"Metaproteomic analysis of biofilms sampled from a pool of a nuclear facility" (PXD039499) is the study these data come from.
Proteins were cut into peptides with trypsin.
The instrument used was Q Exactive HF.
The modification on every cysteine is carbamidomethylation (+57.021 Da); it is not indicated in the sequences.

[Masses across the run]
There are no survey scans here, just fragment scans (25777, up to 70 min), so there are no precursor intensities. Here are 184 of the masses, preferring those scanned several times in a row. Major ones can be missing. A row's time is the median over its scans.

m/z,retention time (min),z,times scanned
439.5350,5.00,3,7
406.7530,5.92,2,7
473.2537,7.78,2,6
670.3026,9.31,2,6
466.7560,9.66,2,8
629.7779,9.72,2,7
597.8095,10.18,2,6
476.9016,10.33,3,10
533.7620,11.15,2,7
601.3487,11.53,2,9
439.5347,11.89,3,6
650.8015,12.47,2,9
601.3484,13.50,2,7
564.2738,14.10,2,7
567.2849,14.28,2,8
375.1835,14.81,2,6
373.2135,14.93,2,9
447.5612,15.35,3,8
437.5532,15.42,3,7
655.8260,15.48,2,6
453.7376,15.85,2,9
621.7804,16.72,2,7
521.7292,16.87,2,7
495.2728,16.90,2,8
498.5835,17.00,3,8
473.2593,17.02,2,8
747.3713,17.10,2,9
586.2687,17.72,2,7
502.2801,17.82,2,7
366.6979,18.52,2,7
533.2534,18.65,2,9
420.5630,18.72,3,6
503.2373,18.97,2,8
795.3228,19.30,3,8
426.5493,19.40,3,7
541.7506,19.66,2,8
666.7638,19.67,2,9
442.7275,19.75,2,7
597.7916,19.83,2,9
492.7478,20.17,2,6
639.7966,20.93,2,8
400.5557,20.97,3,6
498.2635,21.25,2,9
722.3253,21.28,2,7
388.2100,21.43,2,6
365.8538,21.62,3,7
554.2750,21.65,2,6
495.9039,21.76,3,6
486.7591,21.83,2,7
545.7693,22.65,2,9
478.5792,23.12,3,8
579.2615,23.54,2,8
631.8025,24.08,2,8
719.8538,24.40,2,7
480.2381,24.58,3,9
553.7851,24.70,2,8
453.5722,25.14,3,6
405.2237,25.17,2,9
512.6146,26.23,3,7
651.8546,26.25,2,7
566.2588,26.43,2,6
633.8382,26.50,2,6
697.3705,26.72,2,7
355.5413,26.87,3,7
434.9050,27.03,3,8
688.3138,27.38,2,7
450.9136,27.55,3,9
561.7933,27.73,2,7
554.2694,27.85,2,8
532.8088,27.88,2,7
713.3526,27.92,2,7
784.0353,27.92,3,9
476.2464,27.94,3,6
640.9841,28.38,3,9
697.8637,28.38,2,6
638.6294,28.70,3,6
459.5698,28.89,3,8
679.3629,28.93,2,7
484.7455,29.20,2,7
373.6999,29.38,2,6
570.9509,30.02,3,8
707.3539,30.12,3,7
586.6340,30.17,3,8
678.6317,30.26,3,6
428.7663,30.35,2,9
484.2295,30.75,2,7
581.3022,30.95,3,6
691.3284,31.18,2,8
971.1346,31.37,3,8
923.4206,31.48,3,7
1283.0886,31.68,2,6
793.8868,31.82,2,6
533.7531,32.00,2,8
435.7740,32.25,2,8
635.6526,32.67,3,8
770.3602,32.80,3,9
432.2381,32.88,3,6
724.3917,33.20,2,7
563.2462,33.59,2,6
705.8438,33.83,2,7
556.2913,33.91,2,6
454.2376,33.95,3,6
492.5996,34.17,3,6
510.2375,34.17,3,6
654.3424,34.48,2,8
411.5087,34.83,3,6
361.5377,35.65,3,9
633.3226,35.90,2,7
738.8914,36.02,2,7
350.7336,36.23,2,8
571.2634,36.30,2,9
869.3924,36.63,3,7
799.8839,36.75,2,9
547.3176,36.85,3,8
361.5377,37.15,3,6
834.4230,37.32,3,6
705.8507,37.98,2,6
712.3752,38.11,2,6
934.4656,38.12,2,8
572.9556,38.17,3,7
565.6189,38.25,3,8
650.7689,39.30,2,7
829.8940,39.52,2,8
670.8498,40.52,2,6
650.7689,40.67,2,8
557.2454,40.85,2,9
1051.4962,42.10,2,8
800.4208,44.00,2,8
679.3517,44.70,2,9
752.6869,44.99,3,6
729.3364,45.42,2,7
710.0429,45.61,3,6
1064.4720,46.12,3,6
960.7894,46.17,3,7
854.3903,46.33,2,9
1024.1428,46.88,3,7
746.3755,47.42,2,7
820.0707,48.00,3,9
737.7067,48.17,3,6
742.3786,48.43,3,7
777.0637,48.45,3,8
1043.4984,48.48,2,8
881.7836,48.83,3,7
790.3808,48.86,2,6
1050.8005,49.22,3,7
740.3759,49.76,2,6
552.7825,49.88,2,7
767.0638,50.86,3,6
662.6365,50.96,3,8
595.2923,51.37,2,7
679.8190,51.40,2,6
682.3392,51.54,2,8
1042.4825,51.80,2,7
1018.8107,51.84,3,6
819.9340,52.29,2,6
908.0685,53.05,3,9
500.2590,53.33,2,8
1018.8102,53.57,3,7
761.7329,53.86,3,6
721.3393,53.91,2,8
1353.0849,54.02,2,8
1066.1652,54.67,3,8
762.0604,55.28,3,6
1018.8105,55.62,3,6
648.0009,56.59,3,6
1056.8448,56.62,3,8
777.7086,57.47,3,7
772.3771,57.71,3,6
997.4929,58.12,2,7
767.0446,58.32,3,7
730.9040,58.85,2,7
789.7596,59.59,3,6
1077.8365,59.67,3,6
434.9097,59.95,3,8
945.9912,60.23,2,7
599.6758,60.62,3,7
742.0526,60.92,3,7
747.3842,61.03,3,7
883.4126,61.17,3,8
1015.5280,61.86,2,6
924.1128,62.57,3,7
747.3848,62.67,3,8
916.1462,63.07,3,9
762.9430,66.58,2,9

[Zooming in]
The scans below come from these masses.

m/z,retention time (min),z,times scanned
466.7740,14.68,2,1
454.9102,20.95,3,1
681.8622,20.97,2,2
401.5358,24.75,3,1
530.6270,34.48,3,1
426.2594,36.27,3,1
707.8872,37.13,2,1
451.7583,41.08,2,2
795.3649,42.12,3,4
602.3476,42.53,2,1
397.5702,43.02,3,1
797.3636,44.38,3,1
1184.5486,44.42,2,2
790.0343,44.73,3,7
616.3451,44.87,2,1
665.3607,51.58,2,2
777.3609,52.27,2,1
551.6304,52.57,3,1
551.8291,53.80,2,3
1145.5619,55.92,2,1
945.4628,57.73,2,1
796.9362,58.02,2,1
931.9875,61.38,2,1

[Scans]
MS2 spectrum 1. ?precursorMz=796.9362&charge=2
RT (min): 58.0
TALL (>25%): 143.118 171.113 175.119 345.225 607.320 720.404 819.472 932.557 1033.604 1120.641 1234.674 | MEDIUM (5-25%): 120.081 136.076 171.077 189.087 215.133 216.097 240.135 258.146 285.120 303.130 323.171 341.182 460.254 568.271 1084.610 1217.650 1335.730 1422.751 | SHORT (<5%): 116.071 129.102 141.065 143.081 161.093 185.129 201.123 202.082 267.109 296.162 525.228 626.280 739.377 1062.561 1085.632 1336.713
Top candidate: GLSTNSTLVLFDGLR - 99%
Ion assignments: y(6) (720.40), y(7) (819.47), y(3) (345.23), y(10) (1120.64), y(8) (932.56), y(9) (1033.60), y(5) (607.32), a(2) (143.12), y(11) (1234.67), b(2) (171.11), y(1) (175.12), internal-ST-H2O (171.08), b(3)-H2O (240.14), y(4) (460.25), y(12) (1335.73), y(13) (1422.75), b(4)-H2O (341.18), imm F (120.08), b(3) (258.15), internal-STN (303.13), y(11)-NH3 (1217.65), internal-STN-H2O (285.12), internal-TN (216.10), internal-ST (189.09), internal-LS (201.12), internal-ST-CO (161.09), internal-NS (202.08)

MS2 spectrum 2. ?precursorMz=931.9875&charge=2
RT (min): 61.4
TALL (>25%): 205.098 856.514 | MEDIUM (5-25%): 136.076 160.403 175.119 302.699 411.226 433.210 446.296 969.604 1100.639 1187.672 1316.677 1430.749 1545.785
Top candidate: FGLDGGESMIPALESVIK - 90%
Ion assignments: y(8) (856.51), b(2) (205.10), y(9) (969.60), internal-PALE (411.23), y(11) (1187.67), y(14) (1430.75), y(10) (1100.64), b(4) (433.21), y(15) (1545.79), y(4) (446.30)

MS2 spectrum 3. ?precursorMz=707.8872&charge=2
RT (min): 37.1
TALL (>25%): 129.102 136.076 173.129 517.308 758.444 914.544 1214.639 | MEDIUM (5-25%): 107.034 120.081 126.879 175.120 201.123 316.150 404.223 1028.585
Top candidate: TVDANGVQIGVVSR - 99%
Ion assignments: a(2) (173.13), y(12) (1214.64), y(5) (517.31), y(7) (758.44), y(9) (914.54), b(2) (201.12), y(10) (1028.59), b(3) (316.15), y(1) (175.12)

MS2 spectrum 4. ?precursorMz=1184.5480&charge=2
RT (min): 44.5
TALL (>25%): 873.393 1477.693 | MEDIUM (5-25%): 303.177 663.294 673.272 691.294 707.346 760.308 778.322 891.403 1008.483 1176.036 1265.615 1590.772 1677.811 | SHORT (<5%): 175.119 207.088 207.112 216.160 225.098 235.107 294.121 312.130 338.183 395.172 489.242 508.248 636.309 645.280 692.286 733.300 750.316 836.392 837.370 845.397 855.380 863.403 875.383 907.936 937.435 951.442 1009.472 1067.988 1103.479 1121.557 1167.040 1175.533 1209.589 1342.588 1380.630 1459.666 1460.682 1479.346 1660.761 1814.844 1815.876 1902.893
Top candidate: AYMTSHSIPDGSIATEAFGEQR - 99%
Ion assignments: y(14) (1477.69), b(8)-H2O (873.39), b(7) (778.32), y(12) (1265.62), y(16) (1677.81), b(8) (891.40), b(7)-H2O (760.31), y(15) (1590.77), prec-NH3 2+ (1176.04), b(6) (691.29), a(6) (663.29), b(6)-H2O (673.27), y(2) (303.18), y(6) (707.35), y(9) (1008.48), prec-H2O 2+ (1175.53), y(17) 2+ (907.94), b(10) (1103.48), y(14)-NH3 (1460.68), y(8) (937.44), y(13) (1380.63), internal-SH (225.10), y(7) (836.39), a(8) (863.40), y(4) (489.24), y(17) (1814.84), b(2) (235.11), y(14)-H2O (1459.67), internal-HSI (338.18), y(1) (175.12), y(10) (1121.56), y(18) 2+ (951.44), a(2) (207.11), internal-SH-H2O (207.09), internal-SHS (312.13), y(16)-NH3 (1660.76), y(5) (636.31), internal-SHS-H2O (294.12)

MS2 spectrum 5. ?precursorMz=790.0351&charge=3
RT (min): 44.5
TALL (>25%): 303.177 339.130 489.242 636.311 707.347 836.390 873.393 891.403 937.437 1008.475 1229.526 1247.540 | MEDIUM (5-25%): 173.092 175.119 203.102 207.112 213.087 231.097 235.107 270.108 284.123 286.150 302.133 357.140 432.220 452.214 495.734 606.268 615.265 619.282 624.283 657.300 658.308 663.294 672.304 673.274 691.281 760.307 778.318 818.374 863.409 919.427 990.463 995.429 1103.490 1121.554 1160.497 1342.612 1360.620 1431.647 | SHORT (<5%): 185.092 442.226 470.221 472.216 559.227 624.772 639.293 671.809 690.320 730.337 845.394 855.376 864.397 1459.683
Same neutral mass as scan 4, in a different charge state and at about the same time. Shared peaks include that scan's y(2), y(4), y(5), y(6), y(7), y(8), y(9) and y(10).
Top candidate: AYMTSHSIPDGSIATEAFGEQR - 99%
Ion assignments: y(6) (707.35), y(8) (937.44), y(9) (1008.48), y(5) (636.31), b(8) (891.40), y(4) (489.24), b(12)-H2O (1229.53), b(8)-H2O (873.39), y(7) (836.39), b(12) (1247.54), y(2) (303.18), b(7) (778.32), y(9)-H2O (990.46), a(2) (207.11), b(7)-H2O (760.31), b(12)-H2O 2+ (615.27), y(1) (175.12), internal-PD (213.09), internal-PDG (270.11), b(2) (235.11), internal-PDGS (357.14), internal-TE (231.10), y(3) (432.22), b(6) (691.28), internal-ATE (302.13), b(13) (1360.62), b(10) (1103.49), internal-ATE-H2O (284.12), y(9)-H2O 2+ (495.73), b(11) (1160.50), a(8) (863.41), internal-AT (173.09), y(7)-H2O (818.37), internal-TE-CO (203.10), b(13)-H2O (1342.61), b(14) (1431.65), y(5)-NH3 (619.28), a(6) (663.29), y(2)-NH3 (286.15), y(10) (1121.55), b(6)-H2O (673.27), b(13)-H2O 2+ isotope (672.30), y(8)-H2O (919.43), y(14)-H2O 2+ (730.34), internal-PDGSI (470.22), b(13)-H2O 2+ (671.81), y(6)-NH3 (690.32), y(4)-NH3 (472.22), y(14)-H2O (1459.68), internal-PD-CO (185.09)

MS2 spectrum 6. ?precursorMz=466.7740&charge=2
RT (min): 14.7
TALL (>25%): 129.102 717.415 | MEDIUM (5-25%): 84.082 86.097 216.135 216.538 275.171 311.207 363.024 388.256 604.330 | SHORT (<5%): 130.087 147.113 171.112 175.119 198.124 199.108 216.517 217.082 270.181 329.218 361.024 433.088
Top candidate: SKLSELGAK - 95%
Ion assignments: y(1)-H2O (129.10), y(7) (717.42), b(2) (216.14), y(6) (604.33), imm L/I (86.10), imm K-NH3 (84.08), y(4) (388.26), y(3) (275.17), b(3)-H2O (311.21), b(3) (329.22), y(1) (147.11), internal-LG (171.11), y(1)-NH3 (130.09), b(2)-H2O (198.12), b(2)-NH3 (199.11), internal-SE (217.08)

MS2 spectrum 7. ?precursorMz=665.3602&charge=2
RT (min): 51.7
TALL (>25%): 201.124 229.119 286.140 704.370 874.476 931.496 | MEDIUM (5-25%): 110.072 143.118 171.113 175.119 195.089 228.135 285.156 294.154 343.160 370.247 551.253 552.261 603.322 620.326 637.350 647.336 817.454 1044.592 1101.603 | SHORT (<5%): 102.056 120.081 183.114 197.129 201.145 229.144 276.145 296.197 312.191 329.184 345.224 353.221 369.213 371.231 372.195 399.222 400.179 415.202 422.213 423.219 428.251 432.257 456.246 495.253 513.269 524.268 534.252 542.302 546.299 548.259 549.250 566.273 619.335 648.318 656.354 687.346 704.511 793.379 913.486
Top candidate: DIGLGGLTGNSGLR - 99%
Ion assignments: y(10) (931.50), b(3) (286.14), a(2) (201.12), y(7) (704.37), b(2) (229.12), y(9) (874.48), y(12) (1101.60), y(6) (603.32), internal-IG-CO (143.12), y(8) (817.45), internal-IG (171.11), internal-GLG (228.14), y(1) (175.12), internal-GLGG (285.16), y(10)-H2O (913.49), y(5) (546.30), y(12)-H2O 2+ (542.30), y(4) (432.26), a(4) (371.23), b(5) (456.25), y(3) (345.22), prec-H2O 2+ (656.35), y(7)-NH3 (687.35), b(6) (513.27), b(4) (399.22), a(5) (428.25), b(6)-H2O (495.25), internal-GGLT (329.18)

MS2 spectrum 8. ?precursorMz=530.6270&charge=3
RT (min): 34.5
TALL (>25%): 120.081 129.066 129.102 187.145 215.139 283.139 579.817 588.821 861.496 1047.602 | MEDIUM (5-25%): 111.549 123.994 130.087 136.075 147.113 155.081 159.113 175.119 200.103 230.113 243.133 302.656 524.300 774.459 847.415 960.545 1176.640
Top candidate: AGATIESVSGVRPAFK - 50%; AGATLESVSGVRPAFK - 50%
Leucine and isoleucine cannot be told apart here.
Ion assignments, taking the likeliest candidate: internal-TI-CO (187.15), y(8) (861.50), y(11) 2+ (588.82), b(2) (129.07), internal-TI (215.14), y(1)-H2O (129.10), imm F (120.08), y(10) (1047.60), b(4)-H2O (283.14), y(11)-H2O 2+ (579.82), y(10) 2+ (524.30), y(11) (1176.64), y(1)-NH3 (130.09), internal-IE (243.13), y(9) (960.55), y(1) (147.11), internal-GAT (230.11), y(7) (774.46), b(3) (200.10)

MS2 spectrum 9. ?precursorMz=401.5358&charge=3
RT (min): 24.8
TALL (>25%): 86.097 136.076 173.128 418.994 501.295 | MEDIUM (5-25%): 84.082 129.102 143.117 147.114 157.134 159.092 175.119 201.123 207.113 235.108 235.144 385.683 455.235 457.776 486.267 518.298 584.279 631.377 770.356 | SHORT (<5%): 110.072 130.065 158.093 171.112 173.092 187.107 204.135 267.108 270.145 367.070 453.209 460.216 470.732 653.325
Top candidate: VYAVWEHNGK - 99%
Ion assignments: imm Y (136.08), y(6) (770.36), y(1)-H2O (129.10), a(2) (235.14), y(4) (455.24), y(5) (584.28), imm W (159.09), y(1) (147.11), imm K-NH3 (84.08), y(6) 2+ (385.68), imm H (110.07), y(2)-NH3 (187.11), y(8) 2+ (470.73), y(2) (204.14)

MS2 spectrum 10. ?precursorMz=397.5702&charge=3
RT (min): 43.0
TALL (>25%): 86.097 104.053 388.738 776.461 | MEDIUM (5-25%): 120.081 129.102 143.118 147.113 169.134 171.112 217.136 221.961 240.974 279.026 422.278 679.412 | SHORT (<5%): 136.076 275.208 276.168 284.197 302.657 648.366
Top candidate: IGIMPGSIFKK - 99%
Ion assignments: imm L/I (86.10), y(7) (776.46), imm M (104.05), y(7) 2+ (388.74), a(2) (143.12), b(2) (171.11), y(1)-H2O (129.10), y(6) (679.41), imm F (120.08), y(3) (422.28), y(1) (147.11), y(2) (275.21), b(3) (284.20), internal-FK (276.17)

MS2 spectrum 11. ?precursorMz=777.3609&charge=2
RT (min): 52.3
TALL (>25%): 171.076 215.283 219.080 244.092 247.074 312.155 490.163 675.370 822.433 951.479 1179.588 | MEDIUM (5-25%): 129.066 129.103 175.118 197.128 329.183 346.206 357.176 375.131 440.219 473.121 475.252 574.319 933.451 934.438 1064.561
Top candidate: DMQDIEFTVEQAK - 99%
Ion assignments: y(8) (951.48), a(2) (219.08), b(4) (490.16), y(7) (822.43), internal-QD (244.09), y(10) (1179.59), b(2) (247.07), y(6) (675.37), y(4) (475.25), b(3) (375.13), y(9) (1064.56), y(5) (574.32), y(1)-H2O (129.10), y(8)-NH3 (934.44), y(3) (346.21), internal-QDI (357.18), y(3)-NH3 (329.18)

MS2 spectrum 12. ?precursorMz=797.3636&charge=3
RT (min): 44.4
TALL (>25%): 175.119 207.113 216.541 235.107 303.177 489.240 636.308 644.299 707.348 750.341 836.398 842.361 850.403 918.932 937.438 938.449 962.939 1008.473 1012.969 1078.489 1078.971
Against scan 5, the neutral mass is about 21.99 Da heavier. The peaks in common include that scan's y(1), y(2), y(4), y(5), y(6), y(7), y(8) and y(9).
Top candidate: AYMTSHSIPDGSIATEAFGEQR with a sodium ion in place of a proton (+21.982 Da) (unlocalised) - 90%
Ion assignments: y(16) 2+ (850.40), a(2) (207.11), y(19) 2+ (1012.97), y(5) (636.31), y(9) (1008.47), b(2) (235.11), y(1) (175.12), y(6) (707.35), y(2) (303.18), y(20) 2+ (1078.49), y(14) 2+ (750.34), b(16) 2+ (842.36), y(8) isotope (938.45), y(7) (836.40), y(8) (937.44), y(17) 2+ (918.93), y(4) (489.24)

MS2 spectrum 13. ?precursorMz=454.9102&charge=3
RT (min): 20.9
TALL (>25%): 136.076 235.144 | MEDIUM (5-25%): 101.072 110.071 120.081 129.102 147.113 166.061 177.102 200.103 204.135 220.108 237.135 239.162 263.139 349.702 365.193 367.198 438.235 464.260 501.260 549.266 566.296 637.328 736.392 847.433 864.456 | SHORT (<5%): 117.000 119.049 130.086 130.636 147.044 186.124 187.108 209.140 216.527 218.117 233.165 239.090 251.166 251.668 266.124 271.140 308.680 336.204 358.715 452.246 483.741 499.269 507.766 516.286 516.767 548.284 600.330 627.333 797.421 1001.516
Top candidate: YVVHQVAQAYGK - 99%
Ion assignments: imm Y (136.08), a(2) (235.14), y(9) 2+ (501.26), y(2) (204.14), internal-VH (237.14), imm H (110.07), y(1)-H2O (129.10), y(3) (367.20), y(6) (637.33), y(4) (438.24), y(8) (864.46), internal-VHQ (365.19), y(1) (147.11), internal-AQ (200.10), y(7) (736.39), y(8)-NH3 (847.43), b(2) (263.14), y(5) (566.30), y(5)-NH3 (549.27), internal-VVHQ (464.26), imm Q (101.07), b(5) (627.33), internal-HQ (266.12), internal-VH-CO (209.14), y(2)-H2O (186.12), internal-AQA (271.14), y(11) 2+ (600.33), internal-VVH (336.20), y(2)-NH3 (187.11), b(4) (499.27), y(9) (1001.52), y(1)-NH3 (130.09), b(7) (797.42)

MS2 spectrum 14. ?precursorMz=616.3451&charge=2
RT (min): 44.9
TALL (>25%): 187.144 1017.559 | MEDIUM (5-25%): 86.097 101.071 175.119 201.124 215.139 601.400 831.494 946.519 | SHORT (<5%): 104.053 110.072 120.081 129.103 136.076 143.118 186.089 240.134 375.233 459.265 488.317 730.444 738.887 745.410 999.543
Top candidate: TIADTELLVTR - 90%
Ion assignments: a(2) (187.14), y(9) (1017.56), b(2) (215.14), imm L/I (86.10), y(7) (831.49), y(8) (946.52), y(5) (601.40), internal-VT (201.12), y(1) (175.12), y(3) (375.23), y(6) (730.44), y(4) (488.32), y(9)-H2O (999.54)

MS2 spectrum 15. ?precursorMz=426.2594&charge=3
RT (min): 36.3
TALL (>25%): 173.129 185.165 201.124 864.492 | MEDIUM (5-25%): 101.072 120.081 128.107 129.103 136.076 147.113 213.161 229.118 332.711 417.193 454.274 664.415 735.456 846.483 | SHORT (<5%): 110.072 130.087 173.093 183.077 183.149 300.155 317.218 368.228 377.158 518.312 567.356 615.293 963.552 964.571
Top candidate: TVIVEAPIHGLK - 99%
Ion assignments: a(2) (173.13), internal-VI-CO (185.17), b(2) (201.12), y(8) (864.49), y(6) (664.42), y(7) (735.46), internal-VI (213.16), y(4) (454.27), internal-VE (229.12), y(6) 2+ (332.71), y(1) (147.11), y(1)-H2O (129.10), y(8)-H2O (846.48), y(3) (317.22), y(7) 2+ (368.23), y(1)-NH3 (130.09), imm H (110.07), y(9) (963.55), internal-VEA (300.16), y(5) (567.36), internal-PIHGL (518.31)

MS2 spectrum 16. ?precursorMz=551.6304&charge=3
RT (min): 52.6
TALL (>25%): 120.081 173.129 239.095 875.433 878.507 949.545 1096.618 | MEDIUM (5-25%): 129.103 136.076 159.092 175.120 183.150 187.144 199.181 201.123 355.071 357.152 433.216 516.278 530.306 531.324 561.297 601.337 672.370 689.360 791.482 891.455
Top candidate: no peptide assigned

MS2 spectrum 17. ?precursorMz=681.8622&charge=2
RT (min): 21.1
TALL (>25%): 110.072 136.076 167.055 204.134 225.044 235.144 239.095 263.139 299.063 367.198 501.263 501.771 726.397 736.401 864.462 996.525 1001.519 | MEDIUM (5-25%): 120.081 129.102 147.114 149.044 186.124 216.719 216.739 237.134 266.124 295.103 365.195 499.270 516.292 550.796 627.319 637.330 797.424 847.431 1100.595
Same neutral mass as scan 13, in a different charge state and at about the same time. The peaks in common include scan 13's y(1), y(2), y(3), y(6), y(7), y(8), y(9) and y(9) 2+.
Top candidate: YVVHQVAQAYGK - 99%
Ion assignments: imm Y (136.08), y(9) 2+ (501.26), y(2) (204.13), a(2) (235.14), b(2) (263.14), y(8) (864.46), y(3) (367.20), y(7) (736.40), imm H (110.07), b(9) (996.53), b(6) (726.40), y(9) (1001.52), y(10) 2+ (550.80), y(1)-H2O (129.10), y(6) (637.33), b(4) (499.27), b(5) (627.32), y(1) (147.11), internal-VHQ (365.20), internal-VH (237.13), internal-HQ (266.12), y(10) (1100.60), y(2)-H2O (186.12), b(7) (797.42), y(8)-NH3 (847.43)

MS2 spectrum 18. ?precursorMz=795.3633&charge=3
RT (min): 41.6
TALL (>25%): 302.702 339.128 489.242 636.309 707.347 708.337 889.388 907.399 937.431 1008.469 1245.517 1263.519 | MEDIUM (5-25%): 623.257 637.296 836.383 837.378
Compared with scan 5, the neutral mass is about 15.98 Da heavier. The peaks in common include that scan's y(4), y(5), y(6), y(7), y(8) and y(9). Moved by the same mass: scan 5's b(8) to 907.40, b(12) to 1263.52.
Top candidate: AYM[Oxidation]TSHSIPDGSIATEAFGEQR - 90%
Ion assignments: y(9) (1008.47), b(8) (907.40), y(6) (707.35), y(8) (937.43), y(5) (636.31), b(12)-H2O (1245.52), b(8)-H2O (889.39), y(4) (489.24), b(12) (1263.52), y(7) (836.38), b(12)-H2O 2+ (623.26)

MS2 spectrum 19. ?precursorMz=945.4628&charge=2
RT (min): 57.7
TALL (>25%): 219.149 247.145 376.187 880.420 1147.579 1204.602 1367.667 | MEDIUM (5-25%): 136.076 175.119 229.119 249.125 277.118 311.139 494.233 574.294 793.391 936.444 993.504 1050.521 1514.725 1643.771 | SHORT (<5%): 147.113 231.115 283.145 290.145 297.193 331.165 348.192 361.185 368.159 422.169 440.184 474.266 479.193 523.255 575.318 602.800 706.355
Top candidate: FVEFYGPGLSSMTLADR - 99%
Ion assignments: y(12) (1204.60), y(11) (1147.58), y(13) (1367.67), b(2) (247.15), a(2) (219.15), y(8) (880.42), b(3) (376.19), y(1) (175.12), y(14) (1514.73), y(7) (793.39), y(9) (993.50), y(11) 2+ (574.29), imm Y (136.08), y(10) (1050.52), y(15) (1643.77), internal-EF (277.12), internal-FY (311.14), internal-VE (229.12), internal-EF-CO (249.13), prec-H2O 2+ (936.44), b(4) (523.26), y(3) (361.19), internal-FY-CO (283.15), y(5) (575.32), y(2) (290.15), internal-EFY-H2O (422.17), internal-EFY (440.18), y(4) (474.27), y(6) (706.36), y(12) 2+ (602.80), a(3) (348.19), internal-FYG (368.16)

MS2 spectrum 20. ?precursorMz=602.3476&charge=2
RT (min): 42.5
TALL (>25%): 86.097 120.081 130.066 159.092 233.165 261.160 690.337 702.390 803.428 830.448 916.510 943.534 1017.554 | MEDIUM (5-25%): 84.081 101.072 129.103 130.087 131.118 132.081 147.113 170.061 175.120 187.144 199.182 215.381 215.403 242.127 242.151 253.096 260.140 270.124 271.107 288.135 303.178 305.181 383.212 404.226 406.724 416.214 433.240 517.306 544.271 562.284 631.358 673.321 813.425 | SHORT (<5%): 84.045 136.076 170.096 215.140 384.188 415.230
Top candidate: FIIQANITQR - 99%
Ion assignments: a(2) (233.17), imm L/I (86.10), y(8) (943.53), y(7) (830.45), y(6) (702.39), b(2) (261.16), imm F (120.08), y(5) (631.36), internal-IQ (242.15), y(1) (175.12), y(3) (404.23), y(7)-NH3 (813.43), internal-IT-CO (187.14), y(7)-H2O 2+ (406.72), y(4) (517.31), imm Q (101.07), y(2) (303.18), internal-IT (215.14), imm Q-NH3 (84.05)

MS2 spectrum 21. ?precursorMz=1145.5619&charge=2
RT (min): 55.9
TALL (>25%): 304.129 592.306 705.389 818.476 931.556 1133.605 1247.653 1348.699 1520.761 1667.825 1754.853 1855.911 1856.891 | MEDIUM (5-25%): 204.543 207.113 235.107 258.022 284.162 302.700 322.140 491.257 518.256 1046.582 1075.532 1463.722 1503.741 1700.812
Top candidate: YASLTSFGDTNSDIILTNTTR - 99%
Ion assignments: y(14) (1520.76), y(6) (705.39), y(16) (1754.85), y(5) (592.31), y(15) (1667.83), y(17) (1855.91), y(12) (1348.70), y(7) (818.48), y(11) (1247.65), y(10) (1133.61), b(3)-H2O (304.13), y(8) (931.56), y(4) (491.26), b(3) (322.14), y(13) (1463.72), y(14)-NH3 (1503.74), y(9) (1046.58), b(5)-H2O (518.26), b(2) (235.11), a(2) (207.11)

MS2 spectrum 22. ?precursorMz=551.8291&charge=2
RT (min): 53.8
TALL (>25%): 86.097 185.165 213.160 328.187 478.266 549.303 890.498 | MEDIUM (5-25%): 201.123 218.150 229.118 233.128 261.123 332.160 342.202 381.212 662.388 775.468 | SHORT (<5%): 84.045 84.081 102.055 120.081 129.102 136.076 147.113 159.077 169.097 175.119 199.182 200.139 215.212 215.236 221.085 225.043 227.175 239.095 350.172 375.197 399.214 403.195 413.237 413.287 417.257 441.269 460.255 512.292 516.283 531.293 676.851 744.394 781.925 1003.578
Top candidate: VIDLLAPYAK - 99%
Ion assignments: a(2) (185.17), y(4) (478.27), imm L/I (86.10), y(8) (890.50), b(3) (328.19), y(5) (549.30), b(2) (213.16), internal-IDL (342.20), internal-APY (332.16), y(6) (662.39), y(2) (218.15), internal-ID (229.12), y(7) (775.47), internal-PY (261.12), y(2)-NH3 (201.12), y(3) (381.21), internal-PY-CO (233.13), y(1) (147.11), imm Y (136.08), b(4) (441.27), internal-DLLA (413.24), y(4)-H2O (460.26), internal-APYA (403.20), y(1)-H2O (129.10), y(2)-H2O (200.14), internal-AP (169.10), internal-LL (227.18), imm K-NH3 (84.08), y(9) (1003.58), internal-LL-CO (199.18)

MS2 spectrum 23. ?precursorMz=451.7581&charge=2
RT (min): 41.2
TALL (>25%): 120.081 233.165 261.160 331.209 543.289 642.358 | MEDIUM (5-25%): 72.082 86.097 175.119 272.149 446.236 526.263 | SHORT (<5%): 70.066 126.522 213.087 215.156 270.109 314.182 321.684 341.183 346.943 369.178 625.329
Top candidate: FLVPDGVR - 99%
Ion assignments: a(2) (233.17), y(5) (543.29), b(2) (261.16), imm F (120.08), y(3) (331.21), y(6) (642.36), y(5) 2+ (272.15), imm L/I (86.10), imm V (72.08), y(1) (175.12), y(4) (446.24), y(5)-NH3 (526.26), imm P (70.07), y(6) 2+ (321.68), y(3)-NH3 (314.18), internal-VPDG (369.18), y(6)-NH3 (625.33), internal-PDG (270.11), internal-PD (213.09)

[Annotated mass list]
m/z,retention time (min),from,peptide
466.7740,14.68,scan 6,SKLSELGAK
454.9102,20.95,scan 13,YVVHQVAQAYGK
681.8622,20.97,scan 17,YVVHQVAQAYGK
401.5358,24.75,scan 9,VYAVWEHNGK
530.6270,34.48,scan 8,AGATIESVSGVRPAFK (I or L uncertain)
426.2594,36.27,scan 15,TVIVEAPIHGLK
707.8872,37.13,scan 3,TVDANGVQIGVVSR
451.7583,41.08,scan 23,FLVPDGVR
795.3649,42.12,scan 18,AYM[Oxidation]TSHSIPDGSIATEAFGEQR
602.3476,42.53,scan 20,FIIQANITQR
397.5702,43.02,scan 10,IGIMPGSIFKK
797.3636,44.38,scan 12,"AYMTSHSIPDGSIATEAFGEQR plus a sodium ion in place of a proton (+21.982 Da), site not determined"
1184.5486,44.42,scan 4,AYMTSHSIPDGSIATEAFGEQR
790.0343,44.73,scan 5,AYMTSHSIPDGSIATEAFGEQR
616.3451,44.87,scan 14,TIADTELLVTR
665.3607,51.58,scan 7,DIGLGGLTGNSGLR
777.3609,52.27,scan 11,DMQDIEFTVEQAK
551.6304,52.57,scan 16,unlabelled
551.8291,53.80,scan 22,VIDLLAPYAK
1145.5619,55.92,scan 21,YASLTSFGDTNSDIILTNTTR
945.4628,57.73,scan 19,FVEFYGPGLSSMTLADR
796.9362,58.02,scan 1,GLSTNSTLVLFDGLR
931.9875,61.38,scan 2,FGLDGGESMIPALESVIK